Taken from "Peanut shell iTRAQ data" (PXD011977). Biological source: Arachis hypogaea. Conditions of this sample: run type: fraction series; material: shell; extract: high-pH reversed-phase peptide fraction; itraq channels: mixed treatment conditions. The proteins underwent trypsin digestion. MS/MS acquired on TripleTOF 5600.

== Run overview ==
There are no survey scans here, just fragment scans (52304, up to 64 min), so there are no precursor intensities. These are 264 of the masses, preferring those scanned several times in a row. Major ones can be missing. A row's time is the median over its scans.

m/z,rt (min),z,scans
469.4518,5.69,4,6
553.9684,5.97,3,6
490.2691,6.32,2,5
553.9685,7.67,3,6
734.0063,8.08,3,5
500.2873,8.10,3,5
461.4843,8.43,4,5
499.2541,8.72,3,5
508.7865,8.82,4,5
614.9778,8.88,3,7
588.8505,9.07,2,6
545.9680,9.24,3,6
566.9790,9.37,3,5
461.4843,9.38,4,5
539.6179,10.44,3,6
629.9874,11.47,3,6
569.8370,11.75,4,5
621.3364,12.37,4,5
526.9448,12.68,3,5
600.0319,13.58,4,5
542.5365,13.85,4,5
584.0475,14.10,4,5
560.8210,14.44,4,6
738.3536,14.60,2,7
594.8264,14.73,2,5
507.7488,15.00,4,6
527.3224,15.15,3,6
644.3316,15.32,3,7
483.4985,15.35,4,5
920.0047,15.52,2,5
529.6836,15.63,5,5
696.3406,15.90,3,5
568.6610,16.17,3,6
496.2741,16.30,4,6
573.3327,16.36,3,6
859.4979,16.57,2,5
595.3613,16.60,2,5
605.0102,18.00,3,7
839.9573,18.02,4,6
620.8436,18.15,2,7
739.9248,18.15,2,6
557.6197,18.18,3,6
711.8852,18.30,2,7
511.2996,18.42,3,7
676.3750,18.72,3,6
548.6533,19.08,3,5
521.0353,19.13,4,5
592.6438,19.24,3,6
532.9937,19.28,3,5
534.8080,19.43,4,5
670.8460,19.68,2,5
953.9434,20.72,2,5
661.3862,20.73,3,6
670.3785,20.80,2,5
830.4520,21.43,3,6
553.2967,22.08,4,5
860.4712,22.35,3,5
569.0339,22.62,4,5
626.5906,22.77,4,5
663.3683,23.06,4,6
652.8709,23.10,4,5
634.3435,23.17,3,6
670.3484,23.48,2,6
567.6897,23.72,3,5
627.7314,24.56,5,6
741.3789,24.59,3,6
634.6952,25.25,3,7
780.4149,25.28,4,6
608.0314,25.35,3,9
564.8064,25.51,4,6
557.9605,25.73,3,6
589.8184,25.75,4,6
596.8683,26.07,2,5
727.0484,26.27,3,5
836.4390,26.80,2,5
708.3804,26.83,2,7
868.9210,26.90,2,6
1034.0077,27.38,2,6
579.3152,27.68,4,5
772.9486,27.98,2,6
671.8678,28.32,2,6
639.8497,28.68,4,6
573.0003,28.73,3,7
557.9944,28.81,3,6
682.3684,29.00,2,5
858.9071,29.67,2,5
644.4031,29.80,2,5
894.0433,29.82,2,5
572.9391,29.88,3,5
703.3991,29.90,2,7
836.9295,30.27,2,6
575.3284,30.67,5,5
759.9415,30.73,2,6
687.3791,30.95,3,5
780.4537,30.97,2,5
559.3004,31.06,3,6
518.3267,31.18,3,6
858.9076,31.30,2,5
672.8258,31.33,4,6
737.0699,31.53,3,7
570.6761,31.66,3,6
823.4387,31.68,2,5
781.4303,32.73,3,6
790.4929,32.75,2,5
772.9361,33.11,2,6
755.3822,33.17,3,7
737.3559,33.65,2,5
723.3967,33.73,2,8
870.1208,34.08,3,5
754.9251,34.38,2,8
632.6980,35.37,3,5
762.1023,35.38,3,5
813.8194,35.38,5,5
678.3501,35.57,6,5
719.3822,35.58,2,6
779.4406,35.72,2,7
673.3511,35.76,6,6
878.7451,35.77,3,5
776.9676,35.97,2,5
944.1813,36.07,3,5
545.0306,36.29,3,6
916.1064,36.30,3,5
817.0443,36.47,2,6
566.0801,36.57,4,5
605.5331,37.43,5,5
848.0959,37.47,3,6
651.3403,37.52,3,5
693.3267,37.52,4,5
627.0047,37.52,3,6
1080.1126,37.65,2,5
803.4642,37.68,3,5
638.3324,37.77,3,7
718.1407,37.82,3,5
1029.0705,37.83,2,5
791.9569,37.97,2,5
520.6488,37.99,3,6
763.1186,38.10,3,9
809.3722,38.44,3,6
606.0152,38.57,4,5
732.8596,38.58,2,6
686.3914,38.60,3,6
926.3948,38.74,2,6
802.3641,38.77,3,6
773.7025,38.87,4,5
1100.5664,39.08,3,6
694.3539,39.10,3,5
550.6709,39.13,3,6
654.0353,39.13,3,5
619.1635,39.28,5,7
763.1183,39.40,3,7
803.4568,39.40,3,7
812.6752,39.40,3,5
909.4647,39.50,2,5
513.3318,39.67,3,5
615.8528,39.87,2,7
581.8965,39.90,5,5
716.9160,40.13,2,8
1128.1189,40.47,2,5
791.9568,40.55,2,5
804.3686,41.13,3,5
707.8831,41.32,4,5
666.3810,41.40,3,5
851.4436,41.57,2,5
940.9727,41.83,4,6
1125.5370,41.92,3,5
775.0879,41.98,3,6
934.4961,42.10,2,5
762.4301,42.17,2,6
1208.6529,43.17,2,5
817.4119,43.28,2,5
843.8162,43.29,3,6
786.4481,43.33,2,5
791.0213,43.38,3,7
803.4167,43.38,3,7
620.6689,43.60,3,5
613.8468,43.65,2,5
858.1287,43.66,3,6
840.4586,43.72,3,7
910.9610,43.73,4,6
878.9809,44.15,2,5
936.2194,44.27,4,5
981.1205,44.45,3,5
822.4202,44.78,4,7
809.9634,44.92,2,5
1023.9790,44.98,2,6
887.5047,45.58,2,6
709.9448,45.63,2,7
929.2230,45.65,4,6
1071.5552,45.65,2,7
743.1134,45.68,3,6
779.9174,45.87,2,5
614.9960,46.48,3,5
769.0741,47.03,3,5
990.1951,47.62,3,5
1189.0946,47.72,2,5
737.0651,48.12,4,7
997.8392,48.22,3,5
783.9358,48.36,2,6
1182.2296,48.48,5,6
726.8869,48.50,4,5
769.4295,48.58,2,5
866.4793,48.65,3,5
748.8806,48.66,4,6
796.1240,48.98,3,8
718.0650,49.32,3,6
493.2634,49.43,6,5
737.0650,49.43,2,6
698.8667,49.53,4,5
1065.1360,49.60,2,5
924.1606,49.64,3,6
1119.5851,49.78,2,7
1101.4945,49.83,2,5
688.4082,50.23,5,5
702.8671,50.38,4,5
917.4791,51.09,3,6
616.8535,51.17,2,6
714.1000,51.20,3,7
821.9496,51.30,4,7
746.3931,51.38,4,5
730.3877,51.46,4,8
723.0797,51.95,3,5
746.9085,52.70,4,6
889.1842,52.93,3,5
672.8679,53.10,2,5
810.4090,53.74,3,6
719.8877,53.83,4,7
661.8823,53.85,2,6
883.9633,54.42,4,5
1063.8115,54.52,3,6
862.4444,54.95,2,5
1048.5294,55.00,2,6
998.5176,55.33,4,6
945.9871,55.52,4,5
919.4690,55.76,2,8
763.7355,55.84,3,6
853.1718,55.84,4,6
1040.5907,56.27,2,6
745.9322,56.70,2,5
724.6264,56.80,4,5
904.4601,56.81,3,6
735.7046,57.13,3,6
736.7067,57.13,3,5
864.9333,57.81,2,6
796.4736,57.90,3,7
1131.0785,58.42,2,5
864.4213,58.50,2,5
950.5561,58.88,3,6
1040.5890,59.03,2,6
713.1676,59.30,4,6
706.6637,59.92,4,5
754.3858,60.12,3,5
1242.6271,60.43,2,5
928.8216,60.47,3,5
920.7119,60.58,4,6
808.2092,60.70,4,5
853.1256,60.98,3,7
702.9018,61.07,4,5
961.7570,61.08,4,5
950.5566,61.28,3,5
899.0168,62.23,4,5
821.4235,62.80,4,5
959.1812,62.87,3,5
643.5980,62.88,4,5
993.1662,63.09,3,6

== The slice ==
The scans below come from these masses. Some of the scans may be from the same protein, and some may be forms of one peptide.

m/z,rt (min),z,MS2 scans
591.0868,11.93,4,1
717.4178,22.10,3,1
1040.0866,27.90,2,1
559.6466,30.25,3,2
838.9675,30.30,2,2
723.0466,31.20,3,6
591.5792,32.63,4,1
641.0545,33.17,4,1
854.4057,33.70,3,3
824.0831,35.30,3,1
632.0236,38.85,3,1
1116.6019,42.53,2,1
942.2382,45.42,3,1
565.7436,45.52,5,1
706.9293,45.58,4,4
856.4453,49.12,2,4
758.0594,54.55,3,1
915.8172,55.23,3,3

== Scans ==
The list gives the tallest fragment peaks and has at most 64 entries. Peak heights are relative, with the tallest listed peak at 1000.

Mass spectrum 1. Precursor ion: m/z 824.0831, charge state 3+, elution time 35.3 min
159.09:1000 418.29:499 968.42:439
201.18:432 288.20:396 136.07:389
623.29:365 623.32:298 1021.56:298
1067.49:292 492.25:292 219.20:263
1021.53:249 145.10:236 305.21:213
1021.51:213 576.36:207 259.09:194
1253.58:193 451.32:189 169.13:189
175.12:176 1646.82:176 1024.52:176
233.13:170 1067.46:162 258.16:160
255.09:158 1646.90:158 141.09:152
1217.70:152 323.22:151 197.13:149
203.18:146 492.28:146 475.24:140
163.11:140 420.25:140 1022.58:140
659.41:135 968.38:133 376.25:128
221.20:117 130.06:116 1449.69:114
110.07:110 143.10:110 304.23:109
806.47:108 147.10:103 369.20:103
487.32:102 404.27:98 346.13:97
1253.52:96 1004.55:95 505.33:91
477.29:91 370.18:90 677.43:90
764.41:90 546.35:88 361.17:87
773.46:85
Sequences that fit: {"(+304.21)-ISATQTDPVWVTEDMPYGR": "good"}
Labelled peaks:
136.07,Imm-Y
159.09,Imm-W
175.12,y_1
418.29,b_1
475.24,y_4-NH3
487.32,b_2-H2O
492.25,y_4
505.33,b_2
576.36,b_3
623.29,y_5
659.41,b_4-H2O
968.42,y_8
1021.56,b_7
1067.49,y_9
1253.58,y_10
1449.69,y_12

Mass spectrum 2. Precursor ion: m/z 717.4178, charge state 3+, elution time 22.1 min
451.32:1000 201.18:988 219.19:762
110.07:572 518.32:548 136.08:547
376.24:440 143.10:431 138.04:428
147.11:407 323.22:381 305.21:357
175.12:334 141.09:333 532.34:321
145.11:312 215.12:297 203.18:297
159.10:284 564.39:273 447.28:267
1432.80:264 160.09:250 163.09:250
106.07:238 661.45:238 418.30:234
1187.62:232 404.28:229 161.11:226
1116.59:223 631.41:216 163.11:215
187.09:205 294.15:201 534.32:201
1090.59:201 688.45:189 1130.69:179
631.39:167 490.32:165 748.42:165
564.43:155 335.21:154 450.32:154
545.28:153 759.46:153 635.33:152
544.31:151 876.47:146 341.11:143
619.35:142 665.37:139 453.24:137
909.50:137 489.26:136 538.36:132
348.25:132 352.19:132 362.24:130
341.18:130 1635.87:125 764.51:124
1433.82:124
Sequences that fit: {"(+304.21)-AAAIGANN(+0.98)QAAQSILK(+304.21)": "tentative", "(+304.21)-AAAIGAN(+0.98)NQAAQSILK(+304.21)": "speculative", "(+304.21)-AAAIGANNQ(+0.98)AAQSILK(+304.21)": "speculative"}
These differ only in where the modification sits.
Labelled peaks (best match):
305.21,cleaved tag
348.25,a_1
376.24,b_1
447.28,b_2
451.32,y_1
490.32,a_3
518.32,b_3
564.39,y_2
631.39,b_4
759.46,b_6
764.51,y_4
1116.59,b_9
1187.62,b_10

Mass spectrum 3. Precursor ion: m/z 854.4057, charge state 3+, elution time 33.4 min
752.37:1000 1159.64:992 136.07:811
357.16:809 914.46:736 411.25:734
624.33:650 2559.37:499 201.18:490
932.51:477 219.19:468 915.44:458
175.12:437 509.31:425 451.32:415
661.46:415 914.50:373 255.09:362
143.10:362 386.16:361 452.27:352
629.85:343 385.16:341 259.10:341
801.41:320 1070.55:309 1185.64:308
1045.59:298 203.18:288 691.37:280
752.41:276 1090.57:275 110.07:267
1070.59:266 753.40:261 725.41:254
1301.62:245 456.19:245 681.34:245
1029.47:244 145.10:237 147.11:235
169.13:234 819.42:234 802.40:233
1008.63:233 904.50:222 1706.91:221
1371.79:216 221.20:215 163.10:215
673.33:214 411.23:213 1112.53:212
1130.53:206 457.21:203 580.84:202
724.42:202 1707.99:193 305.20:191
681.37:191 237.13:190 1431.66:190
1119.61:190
Sequences that fit: {"(+304.21)-FGN(+0.98)GAYNTMDN(+0.98)GVLQFDHVR": "good"}
Labelled peaks:
110.07,Imm-H
136.07,Imm-Y
175.12,y_1
411.25,y_3
452.27,b_1
509.31,b_2
624.33,b_3
673.33,y_5
681.34,b_4
752.37,b_5
801.41,y_6
914.50,y_7
915.44,b_6
1029.47,b_7
1070.59,y_9
1112.53,b_8-H2O
1130.53,b_8
1431.66,y_12

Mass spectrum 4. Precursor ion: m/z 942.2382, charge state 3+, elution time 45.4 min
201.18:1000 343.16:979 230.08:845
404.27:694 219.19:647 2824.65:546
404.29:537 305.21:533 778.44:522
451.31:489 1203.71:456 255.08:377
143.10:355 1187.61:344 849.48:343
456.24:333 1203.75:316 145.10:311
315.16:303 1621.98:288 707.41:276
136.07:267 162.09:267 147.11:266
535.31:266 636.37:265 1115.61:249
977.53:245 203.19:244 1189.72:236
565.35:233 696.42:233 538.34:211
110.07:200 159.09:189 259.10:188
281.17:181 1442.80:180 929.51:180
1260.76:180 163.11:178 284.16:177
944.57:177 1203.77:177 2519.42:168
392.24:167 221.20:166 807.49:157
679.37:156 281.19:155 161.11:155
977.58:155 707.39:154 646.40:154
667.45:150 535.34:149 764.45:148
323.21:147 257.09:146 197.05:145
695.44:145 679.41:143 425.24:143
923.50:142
Sequences that fit: {"(+304.21)-VMTAAAQLVK(+304.21)PVSLELGGK(+304.21)": "firm"}
Labelled peaks:
284.16,PVS internal
404.29,b_1
451.31,y_1
535.31,b_2
636.37,b_3
679.41,a_4
707.41,b_4
778.44,b_5
807.49,y_5
849.48,b_6
944.57,b_13-NH3++
977.53,b_7
1203.71,y_9
1621.98,b_10

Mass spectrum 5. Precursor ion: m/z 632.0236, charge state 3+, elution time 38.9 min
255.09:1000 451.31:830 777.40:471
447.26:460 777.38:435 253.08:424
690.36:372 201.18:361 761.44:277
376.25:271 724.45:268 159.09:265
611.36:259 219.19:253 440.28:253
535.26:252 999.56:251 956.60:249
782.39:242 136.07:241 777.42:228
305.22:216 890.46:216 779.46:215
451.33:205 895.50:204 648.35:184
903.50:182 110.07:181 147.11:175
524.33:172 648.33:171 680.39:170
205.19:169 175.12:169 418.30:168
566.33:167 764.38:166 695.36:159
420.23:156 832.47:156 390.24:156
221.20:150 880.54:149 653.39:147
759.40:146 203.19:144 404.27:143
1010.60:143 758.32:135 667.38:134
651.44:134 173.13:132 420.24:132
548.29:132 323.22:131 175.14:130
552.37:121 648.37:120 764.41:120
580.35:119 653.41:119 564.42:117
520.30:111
Sequences that fit: {"(+304.21)-DQFSLFQISHVLR": "fair"}
Labelled peaks:
110.07,Imm-H
175.12,y_1
420.24,b_1
520.30,a_2
524.33,y_4
548.29,b_2
611.36,y_5
667.38,a_3
695.36,b_3
724.45,y_6
764.38,b_4-H2O
782.39,b_4
895.50,b_5
999.56,y_8

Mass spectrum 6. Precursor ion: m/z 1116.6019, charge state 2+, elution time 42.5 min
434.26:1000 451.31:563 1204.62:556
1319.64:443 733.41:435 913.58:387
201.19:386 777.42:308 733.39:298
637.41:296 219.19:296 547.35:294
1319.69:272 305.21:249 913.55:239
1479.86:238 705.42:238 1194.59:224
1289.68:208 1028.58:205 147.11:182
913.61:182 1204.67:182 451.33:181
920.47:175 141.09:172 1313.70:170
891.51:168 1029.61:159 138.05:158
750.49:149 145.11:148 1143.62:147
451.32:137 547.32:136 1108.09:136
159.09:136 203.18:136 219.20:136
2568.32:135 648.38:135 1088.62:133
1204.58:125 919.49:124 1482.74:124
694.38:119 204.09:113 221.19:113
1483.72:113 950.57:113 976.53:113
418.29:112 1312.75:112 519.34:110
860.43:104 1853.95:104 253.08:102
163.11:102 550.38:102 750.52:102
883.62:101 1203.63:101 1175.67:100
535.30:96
Sequences that fit: {"(+304.21)-ELGEWGLDN(+0.98)YLSVK(+304.21)": "firm"}
Labelled peaks:
159.09,Imm-W
305.21,cleaved tag
434.26,b_1
451.32,y_1
519.34,a_2
550.38,y_2
637.41,y_3
733.41,b_4
750.49,y_4
913.55,y_5
919.49,b_5
1028.58,y_6
1108.09,p-NH3++
1143.62,y_7
1204.62,b_8
1319.64,b_9

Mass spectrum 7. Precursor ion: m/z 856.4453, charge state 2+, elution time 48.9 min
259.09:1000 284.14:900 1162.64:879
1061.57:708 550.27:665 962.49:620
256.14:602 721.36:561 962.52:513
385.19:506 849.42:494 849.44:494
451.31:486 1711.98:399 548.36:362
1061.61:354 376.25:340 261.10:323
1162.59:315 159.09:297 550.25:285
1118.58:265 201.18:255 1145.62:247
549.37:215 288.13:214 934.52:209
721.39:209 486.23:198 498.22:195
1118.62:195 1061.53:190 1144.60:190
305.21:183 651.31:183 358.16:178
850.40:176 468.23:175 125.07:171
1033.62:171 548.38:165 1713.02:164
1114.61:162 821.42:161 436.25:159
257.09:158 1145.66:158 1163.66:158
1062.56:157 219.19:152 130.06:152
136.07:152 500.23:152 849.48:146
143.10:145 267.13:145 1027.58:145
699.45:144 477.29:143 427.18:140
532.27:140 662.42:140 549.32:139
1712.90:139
Sequences that fit: {"(+304.21)-ATEDQLVTPWTF": "firm"}
Labelled peaks:
159.09,Imm-W
376.25,b_1
385.19,TPW internal
477.29,b_2
486.23,TPWT internal
550.27,y_4
651.31,y_5
721.36,b_4
849.42,b_5
934.52,a_6
962.52,b_6
1061.57,b_7
1144.60,b_8-H2O
1145.62,b_8-NH3
1162.64,b_8

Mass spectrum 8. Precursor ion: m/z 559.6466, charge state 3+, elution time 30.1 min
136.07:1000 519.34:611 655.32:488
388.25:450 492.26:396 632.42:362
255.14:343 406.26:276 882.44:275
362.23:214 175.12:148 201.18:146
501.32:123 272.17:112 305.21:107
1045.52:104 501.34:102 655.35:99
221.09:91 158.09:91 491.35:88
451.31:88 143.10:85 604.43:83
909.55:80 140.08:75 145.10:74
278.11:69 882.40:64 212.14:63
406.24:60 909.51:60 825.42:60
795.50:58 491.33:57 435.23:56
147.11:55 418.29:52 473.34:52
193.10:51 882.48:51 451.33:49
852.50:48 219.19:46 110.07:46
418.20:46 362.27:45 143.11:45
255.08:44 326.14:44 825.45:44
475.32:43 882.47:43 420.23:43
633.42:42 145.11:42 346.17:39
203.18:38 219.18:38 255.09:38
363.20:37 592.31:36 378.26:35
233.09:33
Sequences that fit: {"(+304.21)-TLLYGGIYGYPR": "firm"}
Labelled peaks:
136.07,Imm-Y
158.09,y_1-NH3
175.12,y_1
193.10,YG-CO internal
221.09,YG internal
255.14,y_2-NH3
272.17,y_2
305.21,cleaved tag
378.26,a_1
406.26,b_1
418.20,y_3-NH3
435.23,y_3
491.35,a_2
492.26,y_4
501.34,b_2-H2O
519.34,b_2
604.43,a_3
632.42,b_3
655.32,y_5
795.50,b_4
825.42,y_7
852.50,b_5
882.44,y_8
909.55,b_6
1045.52,y_9

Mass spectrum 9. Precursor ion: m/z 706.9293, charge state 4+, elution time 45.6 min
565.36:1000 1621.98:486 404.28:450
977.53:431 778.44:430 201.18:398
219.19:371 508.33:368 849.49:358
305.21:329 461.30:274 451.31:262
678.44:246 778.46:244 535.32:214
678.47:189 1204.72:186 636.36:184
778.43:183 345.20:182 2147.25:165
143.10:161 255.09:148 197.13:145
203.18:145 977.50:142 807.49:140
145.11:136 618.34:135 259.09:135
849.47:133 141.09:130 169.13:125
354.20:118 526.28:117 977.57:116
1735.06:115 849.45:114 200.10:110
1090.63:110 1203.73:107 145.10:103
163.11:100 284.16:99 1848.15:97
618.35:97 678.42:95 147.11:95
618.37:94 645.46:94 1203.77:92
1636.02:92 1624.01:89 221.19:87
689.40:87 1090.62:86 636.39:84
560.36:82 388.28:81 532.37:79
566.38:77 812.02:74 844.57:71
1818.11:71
The same neutral mass as scan 4, at another charge and at about the same time. Recurring here: scan 4's b_3, b_5, b_6, b_7, b_10, y_1, y_5 and y_9.
Sequences that fit: {"(+304.21)-VMTAAAQLVK(+304.21)PVSLELGGK(+304.21)": "firm"}
Labelled peaks:
169.13,PV-CO internal
197.13,PV internal
200.10,AQ internal
284.16,PVS internal
305.21,cleaved tag
404.28,b_1
451.31,y_1
508.33,y_2
526.28,PVSLE internal
532.37,VK(+304.21) internal
535.32,b_2
565.36,y_3
618.35,b_3-H2O
636.36,b_3
678.44,y_4
689.40,b_4-H2O
778.44,b_5
807.49,y_5
849.49,b_6
977.53,b_7
1090.62,b_8
1203.73,y_9
1621.98,b_10
1636.02,y_10
1735.06,y_11
1818.11,b_12
1848.15,y_12
2147.25,b_15

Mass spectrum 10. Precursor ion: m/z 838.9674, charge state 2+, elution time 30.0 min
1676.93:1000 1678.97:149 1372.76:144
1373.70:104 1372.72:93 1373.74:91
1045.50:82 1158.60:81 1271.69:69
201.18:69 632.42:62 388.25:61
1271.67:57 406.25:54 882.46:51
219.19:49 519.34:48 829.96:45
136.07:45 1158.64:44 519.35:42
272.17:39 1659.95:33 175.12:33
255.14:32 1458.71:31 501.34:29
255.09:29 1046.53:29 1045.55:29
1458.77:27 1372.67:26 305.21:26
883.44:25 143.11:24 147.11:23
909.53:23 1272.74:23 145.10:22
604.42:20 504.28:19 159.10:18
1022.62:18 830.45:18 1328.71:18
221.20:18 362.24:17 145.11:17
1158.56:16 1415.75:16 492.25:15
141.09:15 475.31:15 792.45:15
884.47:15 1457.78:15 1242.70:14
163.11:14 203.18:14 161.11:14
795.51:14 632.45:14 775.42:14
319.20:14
The same neutral mass as scan 8, at another charge and at about the same time. Recurring here: scan 8's b_3, b_4, b_6, y_1, y_2, y_4, y_8 and y_9.
Sequences that fit: {"(+304.21)-TLLYGGIYGYPR": "firm"}
Labelled peaks:
136.07,Imm-Y
175.12,y_1
255.14,y_2-NH3
272.17,y_2
406.25,b_1
492.25,y_4
501.34,b_2-H2O
519.35,b_2
604.42,a_3
632.42,b_3
795.51,b_4
829.96,p-H2O++
830.45,p-NH3++
882.46,y_8
909.53,b_6
1022.62,b_7
1045.50,y_9
1158.60,y_10
1242.70,b_9
1271.69,y_11
1676.93,p

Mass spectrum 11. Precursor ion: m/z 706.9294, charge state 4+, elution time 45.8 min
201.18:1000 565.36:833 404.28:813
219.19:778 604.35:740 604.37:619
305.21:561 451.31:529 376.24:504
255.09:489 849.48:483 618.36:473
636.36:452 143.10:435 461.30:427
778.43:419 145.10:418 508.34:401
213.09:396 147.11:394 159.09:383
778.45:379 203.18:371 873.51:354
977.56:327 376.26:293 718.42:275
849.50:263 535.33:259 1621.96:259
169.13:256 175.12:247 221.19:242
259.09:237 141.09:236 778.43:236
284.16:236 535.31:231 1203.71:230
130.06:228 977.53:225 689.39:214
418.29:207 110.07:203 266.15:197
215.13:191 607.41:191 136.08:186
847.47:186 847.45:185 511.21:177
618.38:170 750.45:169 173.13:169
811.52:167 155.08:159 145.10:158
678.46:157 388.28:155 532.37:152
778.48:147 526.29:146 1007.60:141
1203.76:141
Same precursor as scan 9 and at about the same time. Shared peaks include scan 9's b_5, b_6, b_7, b_10, y_1, y_2, y_3 and y_9.
Sequences that fit: {"(+304.21)-VMTAAAQLVK(+304.21)PVSLELGGK(+304.21)": "firm"}
Labelled peaks:
284.16,PVS internal
404.28,b_1
451.31,y_1
508.34,y_2
526.29,PVSLE internal
535.31,b_2
565.36,y_3
618.36,b_3-H2O
678.46,y_4
689.39,b_4-H2O
750.45,a_5
778.45,b_5
811.52,b_10++
849.48,b_6
977.53,b_7
1007.60,y_7
1203.71,y_9
1621.96,b_10

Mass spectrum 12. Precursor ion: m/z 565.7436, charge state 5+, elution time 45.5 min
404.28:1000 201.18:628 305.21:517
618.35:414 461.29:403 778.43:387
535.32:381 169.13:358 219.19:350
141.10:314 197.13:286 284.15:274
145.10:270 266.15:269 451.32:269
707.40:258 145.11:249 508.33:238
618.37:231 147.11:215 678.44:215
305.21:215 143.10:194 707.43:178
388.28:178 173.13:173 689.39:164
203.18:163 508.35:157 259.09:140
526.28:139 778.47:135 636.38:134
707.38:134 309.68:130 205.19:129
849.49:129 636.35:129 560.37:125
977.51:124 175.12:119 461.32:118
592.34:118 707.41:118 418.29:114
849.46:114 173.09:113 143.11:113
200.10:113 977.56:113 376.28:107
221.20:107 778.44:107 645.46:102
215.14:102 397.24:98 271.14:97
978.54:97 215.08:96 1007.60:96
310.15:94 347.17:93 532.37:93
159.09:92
The same neutral mass as scan 9, in a different charge state and at about the same time. Shared peaks include that scan's b_1, b_2, b_5, b_6, y_1 and y_4.
Sequences that fit: {"(+304.21)-VMTAAAQLVK(+304.21)PVSLELGGK(+304.21)": "firm"}
Labelled peaks:
376.28,a_1
397.24,PVSL internal
404.28,b_1
451.32,y_1
508.35,y_2
535.32,b_2
618.35,b_3-H2O
636.38,b_3
645.46,LVK(+304.21) internal
678.44,y_4
689.39,b_4-H2O
707.41,b_4
778.44,b_5
849.49,b_6
977.56,b_7
1007.60,y_7

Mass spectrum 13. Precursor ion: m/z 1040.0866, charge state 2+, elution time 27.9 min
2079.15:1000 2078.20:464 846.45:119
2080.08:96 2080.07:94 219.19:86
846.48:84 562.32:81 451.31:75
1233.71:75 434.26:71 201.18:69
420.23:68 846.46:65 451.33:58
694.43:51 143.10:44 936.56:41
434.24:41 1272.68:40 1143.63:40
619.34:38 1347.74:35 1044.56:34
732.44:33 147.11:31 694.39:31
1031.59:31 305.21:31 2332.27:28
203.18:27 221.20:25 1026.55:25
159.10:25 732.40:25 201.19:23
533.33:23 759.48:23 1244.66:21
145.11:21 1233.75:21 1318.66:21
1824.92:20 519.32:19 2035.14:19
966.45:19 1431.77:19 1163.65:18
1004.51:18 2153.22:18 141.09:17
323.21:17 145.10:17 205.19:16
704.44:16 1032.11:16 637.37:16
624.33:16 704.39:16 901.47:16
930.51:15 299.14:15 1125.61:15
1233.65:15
Sequences that fit: {"(+304.21)-EQGLNPTVELGWK(+304.21)": "firm"}
Labelled peaks:
305.21,cleaved tag
434.26,b_1
451.31,y_1
562.32,b_2
619.34,b_3
694.43,y_3
846.46,b_5
936.56,y_5
1026.55,b_7-H2O
1031.59,p-NH3++
1044.56,b_7
1125.61,b_8-H2O
1143.63,b_8
1233.71,y_8
1272.68,b_9
1347.74,y_9

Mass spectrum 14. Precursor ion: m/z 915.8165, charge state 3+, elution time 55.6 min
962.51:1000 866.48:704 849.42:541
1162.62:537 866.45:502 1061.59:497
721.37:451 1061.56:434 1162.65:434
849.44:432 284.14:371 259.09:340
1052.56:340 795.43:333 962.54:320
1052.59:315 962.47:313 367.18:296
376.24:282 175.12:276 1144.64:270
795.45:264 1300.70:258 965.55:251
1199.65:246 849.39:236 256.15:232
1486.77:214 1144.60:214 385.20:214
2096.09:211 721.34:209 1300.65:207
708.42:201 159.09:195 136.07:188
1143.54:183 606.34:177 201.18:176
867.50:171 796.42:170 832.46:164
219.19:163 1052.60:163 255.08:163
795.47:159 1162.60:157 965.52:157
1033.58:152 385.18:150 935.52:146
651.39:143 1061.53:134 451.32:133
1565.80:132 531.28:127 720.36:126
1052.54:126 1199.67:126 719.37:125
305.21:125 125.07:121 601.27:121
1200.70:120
Against scan 7, the neutral mass is about 1033.55 Da heavier. The peaks in common include that scan's b_1, b_4, b_5, b_6, b_7 and b_8.
Sequences that fit: {"(+304.21)-ATEDQLVTPWTFSVASGYSLLR": "firm"}
Labelled peaks:
136.07,Imm-Y
305.21,cleaved tag
376.24,b_1
606.34,b_3
651.39,y_5
721.37,b_4
795.43,y_7
849.42,b_5
849.44,y_8-NH3
866.48,y_8
962.51,b_6
965.55,y_9
1052.56,y_10
1061.56,y_19-H2O++
1061.59,b_7
1144.60,b_8-H2O
1162.62,b_8
1199.65,y_11
1300.70,y_12
1486.77,y_13
1565.80,y_14-H2O

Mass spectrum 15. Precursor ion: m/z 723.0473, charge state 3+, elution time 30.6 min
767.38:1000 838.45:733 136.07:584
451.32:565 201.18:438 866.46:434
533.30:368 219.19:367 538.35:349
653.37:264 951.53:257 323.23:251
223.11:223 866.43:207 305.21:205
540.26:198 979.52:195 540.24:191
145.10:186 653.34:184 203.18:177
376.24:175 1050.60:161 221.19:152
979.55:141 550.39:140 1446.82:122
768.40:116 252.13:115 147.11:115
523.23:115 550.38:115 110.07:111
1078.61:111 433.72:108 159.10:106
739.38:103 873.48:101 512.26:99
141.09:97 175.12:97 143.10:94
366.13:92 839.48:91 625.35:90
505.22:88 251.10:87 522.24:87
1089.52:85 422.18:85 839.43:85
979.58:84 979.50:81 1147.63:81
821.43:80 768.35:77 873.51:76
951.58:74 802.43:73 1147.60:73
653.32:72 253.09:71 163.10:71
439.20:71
Sequences that fit: not identified

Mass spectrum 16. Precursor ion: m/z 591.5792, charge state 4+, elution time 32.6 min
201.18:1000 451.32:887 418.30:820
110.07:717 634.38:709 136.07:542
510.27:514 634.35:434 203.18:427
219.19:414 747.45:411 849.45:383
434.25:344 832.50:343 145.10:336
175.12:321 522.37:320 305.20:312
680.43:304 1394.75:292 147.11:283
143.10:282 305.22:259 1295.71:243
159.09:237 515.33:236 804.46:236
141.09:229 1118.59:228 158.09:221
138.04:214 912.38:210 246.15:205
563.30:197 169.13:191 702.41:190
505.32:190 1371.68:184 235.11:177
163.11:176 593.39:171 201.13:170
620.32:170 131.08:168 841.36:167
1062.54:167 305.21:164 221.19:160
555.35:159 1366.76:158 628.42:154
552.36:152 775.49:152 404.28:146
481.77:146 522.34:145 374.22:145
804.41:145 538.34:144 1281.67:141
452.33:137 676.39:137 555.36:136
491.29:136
Sequences that fit: {"(+304.21)-LLTDGRDYGVHGFIVQLR": "tentative", "(+304.21)-LITDGRDYGVHGFIVQLR": "tentative"}
These differ only by I and L, which have the same mass.
Labelled peaks (best match):
110.07,Imm-H
136.07,Imm-Y
158.09,y_1-NH3
175.12,y_1
418.30,b_1
515.33,y_4
628.42,y_5
747.45,b_4
775.49,y_6
804.46,b_5
832.50,y_7
1295.71,b_9
1366.76,a_10
1394.75,b_10

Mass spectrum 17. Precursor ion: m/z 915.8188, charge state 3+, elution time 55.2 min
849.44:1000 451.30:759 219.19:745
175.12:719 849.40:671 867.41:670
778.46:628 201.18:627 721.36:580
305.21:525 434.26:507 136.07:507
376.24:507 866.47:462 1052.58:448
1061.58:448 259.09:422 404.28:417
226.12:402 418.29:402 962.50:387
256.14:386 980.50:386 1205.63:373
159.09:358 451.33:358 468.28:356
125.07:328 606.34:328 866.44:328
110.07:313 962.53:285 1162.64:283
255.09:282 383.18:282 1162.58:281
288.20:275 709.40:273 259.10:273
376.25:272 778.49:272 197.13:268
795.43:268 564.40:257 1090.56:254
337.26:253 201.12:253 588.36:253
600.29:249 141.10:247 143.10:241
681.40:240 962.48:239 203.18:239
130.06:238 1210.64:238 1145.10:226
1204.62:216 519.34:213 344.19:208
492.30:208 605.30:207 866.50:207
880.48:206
Same precursor as scan 14 and at about the same time. The peaks in common include scan 14's b_3, b_4, b_6, b_7, b_8, y_7, y_8 and y_10.
Sequences that fit: {"(+304.21)-ATEDQLVTPWTFSVASGYSLLR": "firm"}
Labelled peaks:
136.07,Imm-Y
159.09,Imm-W
175.12,y_1
288.20,y_2
305.21,cleaved tag
376.25,b_1
606.34,b_3
721.36,b_4
795.43,y_7
849.44,b_5
866.47,y_8
962.50,b_6
1052.58,y_10
1061.58,b_7
1162.64,b_8

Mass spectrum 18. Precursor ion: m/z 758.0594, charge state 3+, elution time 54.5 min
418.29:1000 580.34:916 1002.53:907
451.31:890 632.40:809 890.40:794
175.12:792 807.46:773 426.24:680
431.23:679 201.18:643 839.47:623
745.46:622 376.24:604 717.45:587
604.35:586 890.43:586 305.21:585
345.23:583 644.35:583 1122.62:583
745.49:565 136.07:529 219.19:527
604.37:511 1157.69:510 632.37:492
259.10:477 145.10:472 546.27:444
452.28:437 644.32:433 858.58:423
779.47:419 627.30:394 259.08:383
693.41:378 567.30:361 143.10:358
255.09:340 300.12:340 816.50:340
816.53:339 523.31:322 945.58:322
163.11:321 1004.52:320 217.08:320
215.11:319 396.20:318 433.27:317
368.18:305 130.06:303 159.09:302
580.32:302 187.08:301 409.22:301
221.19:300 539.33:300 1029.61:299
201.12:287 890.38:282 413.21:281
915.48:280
Sequences that fit: {"(+304.21)-FAGIGGVSEFLGWTDQQR": "firm"}
Labelled peaks:
175.12,y_1
431.23,y_3
452.28,b_1
523.31,b_2
546.27,y_4
580.34,b_3
779.47,a_6
807.46,b_6
890.40,y_7
1122.62,b_9

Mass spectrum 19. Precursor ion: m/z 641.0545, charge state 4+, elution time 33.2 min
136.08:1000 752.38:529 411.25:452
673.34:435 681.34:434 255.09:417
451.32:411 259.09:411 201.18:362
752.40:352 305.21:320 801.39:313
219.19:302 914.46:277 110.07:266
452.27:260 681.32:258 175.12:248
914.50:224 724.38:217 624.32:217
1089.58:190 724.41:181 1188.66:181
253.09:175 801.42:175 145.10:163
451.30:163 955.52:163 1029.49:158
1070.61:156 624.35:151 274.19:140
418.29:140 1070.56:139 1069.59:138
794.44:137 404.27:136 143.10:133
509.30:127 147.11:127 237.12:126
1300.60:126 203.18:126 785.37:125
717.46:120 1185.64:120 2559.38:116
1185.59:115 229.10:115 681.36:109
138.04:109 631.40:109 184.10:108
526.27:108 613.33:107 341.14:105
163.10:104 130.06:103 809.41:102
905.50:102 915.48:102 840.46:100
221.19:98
Same neutral mass as scan 3, at another charge and at about the same time. Recurring here: scan 3's b_2, b_3, b_4, b_7, y_1, y_3, y_5 and y_7.
Sequences that fit: {"(+304.21)-FGN(+0.98)GAYNTMDN(+0.98)GVLQFDHVR": "firm"}
Labelled peaks:
110.07,Imm-H
136.08,Imm-Y
175.12,y_1
274.19,y_2
305.21,cleaved tag
411.25,y_3
452.27,b_1
509.30,b_2
526.27,y_4
624.32,b_3
673.34,y_5
681.34,b_4
752.40,b_5
801.39,y_6
914.50,y_7
1029.49,b_7
1070.56,y_9
1185.59,y_10
1300.60,y_11

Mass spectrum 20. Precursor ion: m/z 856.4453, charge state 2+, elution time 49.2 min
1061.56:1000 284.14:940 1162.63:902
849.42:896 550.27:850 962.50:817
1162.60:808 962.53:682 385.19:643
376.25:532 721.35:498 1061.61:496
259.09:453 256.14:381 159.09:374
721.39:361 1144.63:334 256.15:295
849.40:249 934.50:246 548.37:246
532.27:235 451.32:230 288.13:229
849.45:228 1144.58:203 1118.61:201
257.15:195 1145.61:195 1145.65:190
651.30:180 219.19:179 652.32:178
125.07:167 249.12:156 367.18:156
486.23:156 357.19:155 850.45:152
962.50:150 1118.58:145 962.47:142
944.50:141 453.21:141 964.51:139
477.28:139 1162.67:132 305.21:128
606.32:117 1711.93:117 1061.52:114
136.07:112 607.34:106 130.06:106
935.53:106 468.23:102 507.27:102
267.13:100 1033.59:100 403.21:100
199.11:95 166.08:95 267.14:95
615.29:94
The same precursor as scan 7 and at about the same time. Recurring here: that scan's b_1, b_4, b_5, b_6, b_7, b_8 and y_4.
Sequences that fit: {"(+304.21)-ATEDQLVTPWTF": "firm"}
Labelled peaks:
159.09,Imm-W
249.12,y_2-H2O
305.21,cleaved tag
376.25,b_1
453.21,y_3
486.23,TPWT internal
532.27,y_4-H2O
550.27,y_4
721.35,b_4
849.42,b_5
944.50,b_6-H2O
962.50,b_6
1061.56,b_7
1144.63,b_8-H2O
1145.61,b_8-NH3
1162.63,b_8

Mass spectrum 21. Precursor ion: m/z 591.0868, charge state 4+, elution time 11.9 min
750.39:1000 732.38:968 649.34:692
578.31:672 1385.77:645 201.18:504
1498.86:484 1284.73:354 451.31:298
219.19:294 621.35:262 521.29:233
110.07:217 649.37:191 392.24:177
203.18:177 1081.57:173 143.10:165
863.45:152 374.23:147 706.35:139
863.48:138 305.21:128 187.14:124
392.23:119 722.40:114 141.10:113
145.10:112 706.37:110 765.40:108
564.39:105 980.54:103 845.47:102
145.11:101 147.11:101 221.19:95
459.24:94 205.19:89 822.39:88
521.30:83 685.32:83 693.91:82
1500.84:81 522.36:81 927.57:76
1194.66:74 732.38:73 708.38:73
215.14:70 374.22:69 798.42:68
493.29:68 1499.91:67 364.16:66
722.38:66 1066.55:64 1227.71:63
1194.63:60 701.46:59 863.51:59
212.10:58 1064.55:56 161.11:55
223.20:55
Sequences that fit: {"(+304.21)-SEGATILTGGSRPEHLK(+304.21)": "firm"}
Labelled peaks:
110.07,Imm-H
187.14,TI-CO internal
215.14,TI internal
305.21,cleaved tag
364.16,PEH internal
392.24,b_1
451.31,y_1
493.29,a_2
521.29,b_2
564.39,y_2
578.31,b_3
621.35,a_4
649.34,b_4
701.46,y_3
722.40,a_5
732.38,b_5-H2O
750.39,b_5
845.47,b_6-H2O
863.48,b_6
927.57,y_5
1227.71,y_8
1284.73,y_9
1385.77,y_10
1498.86,y_11

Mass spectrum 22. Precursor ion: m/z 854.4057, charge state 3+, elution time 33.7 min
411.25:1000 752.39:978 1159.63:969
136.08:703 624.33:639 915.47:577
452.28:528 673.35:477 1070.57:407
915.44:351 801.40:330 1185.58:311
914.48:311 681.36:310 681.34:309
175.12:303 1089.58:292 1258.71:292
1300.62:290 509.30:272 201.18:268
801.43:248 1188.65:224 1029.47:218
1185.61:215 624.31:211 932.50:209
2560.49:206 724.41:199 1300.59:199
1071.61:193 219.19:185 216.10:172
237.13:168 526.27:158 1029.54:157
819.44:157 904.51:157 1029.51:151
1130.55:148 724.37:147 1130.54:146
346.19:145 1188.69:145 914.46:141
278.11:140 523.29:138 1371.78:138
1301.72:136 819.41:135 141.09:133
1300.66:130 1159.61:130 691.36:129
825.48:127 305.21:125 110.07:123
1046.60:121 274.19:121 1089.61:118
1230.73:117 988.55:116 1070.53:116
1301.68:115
Same precursor as scan 3 and at about the same time. The peaks in common include that scan's b_3, b_5, b_6, b_8, y_1, y_3, y_7 and y_9.
Sequences that fit: {"(+304.21)-FGN(+0.98)GAYNTMDN(+0.98)GVLQFDHVR": "firm"}
Labelled peaks:
110.07,Imm-H
136.08,Imm-Y
175.12,y_1
216.10,NT internal
237.13,HV internal
274.19,y_2
278.11,YN internal
411.25,y_3
452.28,b_1
509.30,b_2
526.27,y_4
624.33,b_3
673.35,y_5
681.36,b_4
752.39,b_5
801.40,y_6
914.48,y_7
915.44,b_6
1029.51,b_7
1070.57,y_9
1130.54,b_8
1185.61,y_10
1300.62,y_11

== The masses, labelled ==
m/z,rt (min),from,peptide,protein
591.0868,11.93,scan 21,(+304.21)-SEGATILTGGSRPEHLK(+304.21),aminobutyraldehyde dehydrogenase (A0A445EPG6)
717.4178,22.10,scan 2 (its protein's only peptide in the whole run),(+304.21)-AAAIGANN(+0.98)QAAQSILK(+304.21) (site uncertain),Proteasome subunit alpha type (A0A444ZK37) (rests on one peptide)
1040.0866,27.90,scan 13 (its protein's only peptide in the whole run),(+304.21)-EQGLNPTVELGWK(+304.21),FAD-dependent oxidoreductase domain-containing protein 1 (A0A445CDS4) (rests on one peptide)
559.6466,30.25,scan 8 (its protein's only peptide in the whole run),(+304.21)-TLLYGGIYGYPR,fructose-bisphosphatase (A0A445DGE4) (rests on one peptide)
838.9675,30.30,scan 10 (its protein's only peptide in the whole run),(+304.21)-TLLYGGIYGYPR,fructose-bisphosphatase (A0A445DGE4) (rests on one peptide)
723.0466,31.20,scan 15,unknown,-
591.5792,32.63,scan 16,(+304.21)-LLTDGRDYGVHGFIVQLR (I or L uncertain),Acyl-coenzyme A oxidase (A0A445ES50)
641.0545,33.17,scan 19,(+304.21)-FGN(+0.98)GAYNTMDN(+0.98)GVLQFDHVR,Acyl-coenzyme A oxidase (A0A445ES50)
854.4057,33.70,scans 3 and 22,(+304.21)-FGN(+0.98)GAYNTMDN(+0.98)GVLQFDHVR,Acyl-coenzyme A oxidase (A0A445ES50)
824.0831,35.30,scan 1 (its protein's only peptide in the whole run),(+304.21)-ISATQTDPVWVTEDMPYGR,Aldehyde oxidase GLOX (A0A445EBN6) (rests on one peptide)
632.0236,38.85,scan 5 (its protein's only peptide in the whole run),(+304.21)-DQFSLFQISHVLR (uncertain),"RNase H type-1 domain-containing protein (A0A444ZV69), if the peptide is right (rests on one peptide)"
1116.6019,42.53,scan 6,(+304.21)-ELGEWGLDN(+0.98)YLSVK(+304.21),aminobutyraldehyde dehydrogenase (A0A445EPG6)
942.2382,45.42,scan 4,(+304.21)-VMTAAAQLVK(+304.21)PVSLELGGK(+304.21),aminobutyraldehyde dehydrogenase (A0A445EPG6)
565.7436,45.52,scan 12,(+304.21)-VMTAAAQLVK(+304.21)PVSLELGGK(+304.21),aminobutyraldehyde dehydrogenase (A0A445EPG6)
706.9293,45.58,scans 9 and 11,(+304.21)-VMTAAAQLVK(+304.21)PVSLELGGK(+304.21),aminobutyraldehyde dehydrogenase (A0A445EPG6)
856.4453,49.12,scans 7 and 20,(+304.21)-ATEDQLVTPWTF,Malic enzyme (A0A445DXU1)
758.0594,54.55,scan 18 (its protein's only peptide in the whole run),(+304.21)-FAGIGGVSEFLGWTDQQR,Rhodanese domain-containing protein (A0A445AAJ8) (rests on one peptide)
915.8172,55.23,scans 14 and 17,(+304.21)-ATEDQLVTPWTFSVASGYSLLR,Malic enzyme (A0A445DXU1)

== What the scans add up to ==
- Scans 3, 16, 19 and 22: 2 peptides of Acyl-coenzyme A oxidase (Ahy_A01g002915, A0A445ES50). These scans cover residues 192-209 and 229-248 of its 668 residues.
- Scans 4, 6, 9, 11, 12 and 21: 3 peptides of aminobutyraldehyde dehydrogenase (Ahy_A01g001790, A0A445EPG6). These scans cover residues 246-264, 354-370 and 470-483 of its 503 residues.
- Scans 7, 14, 17 and 20: 2 peptides of Malic enzyme (Ahy_A03g014492, A0A445DXU1). These scans cover residues 36-57 of its 347 residues.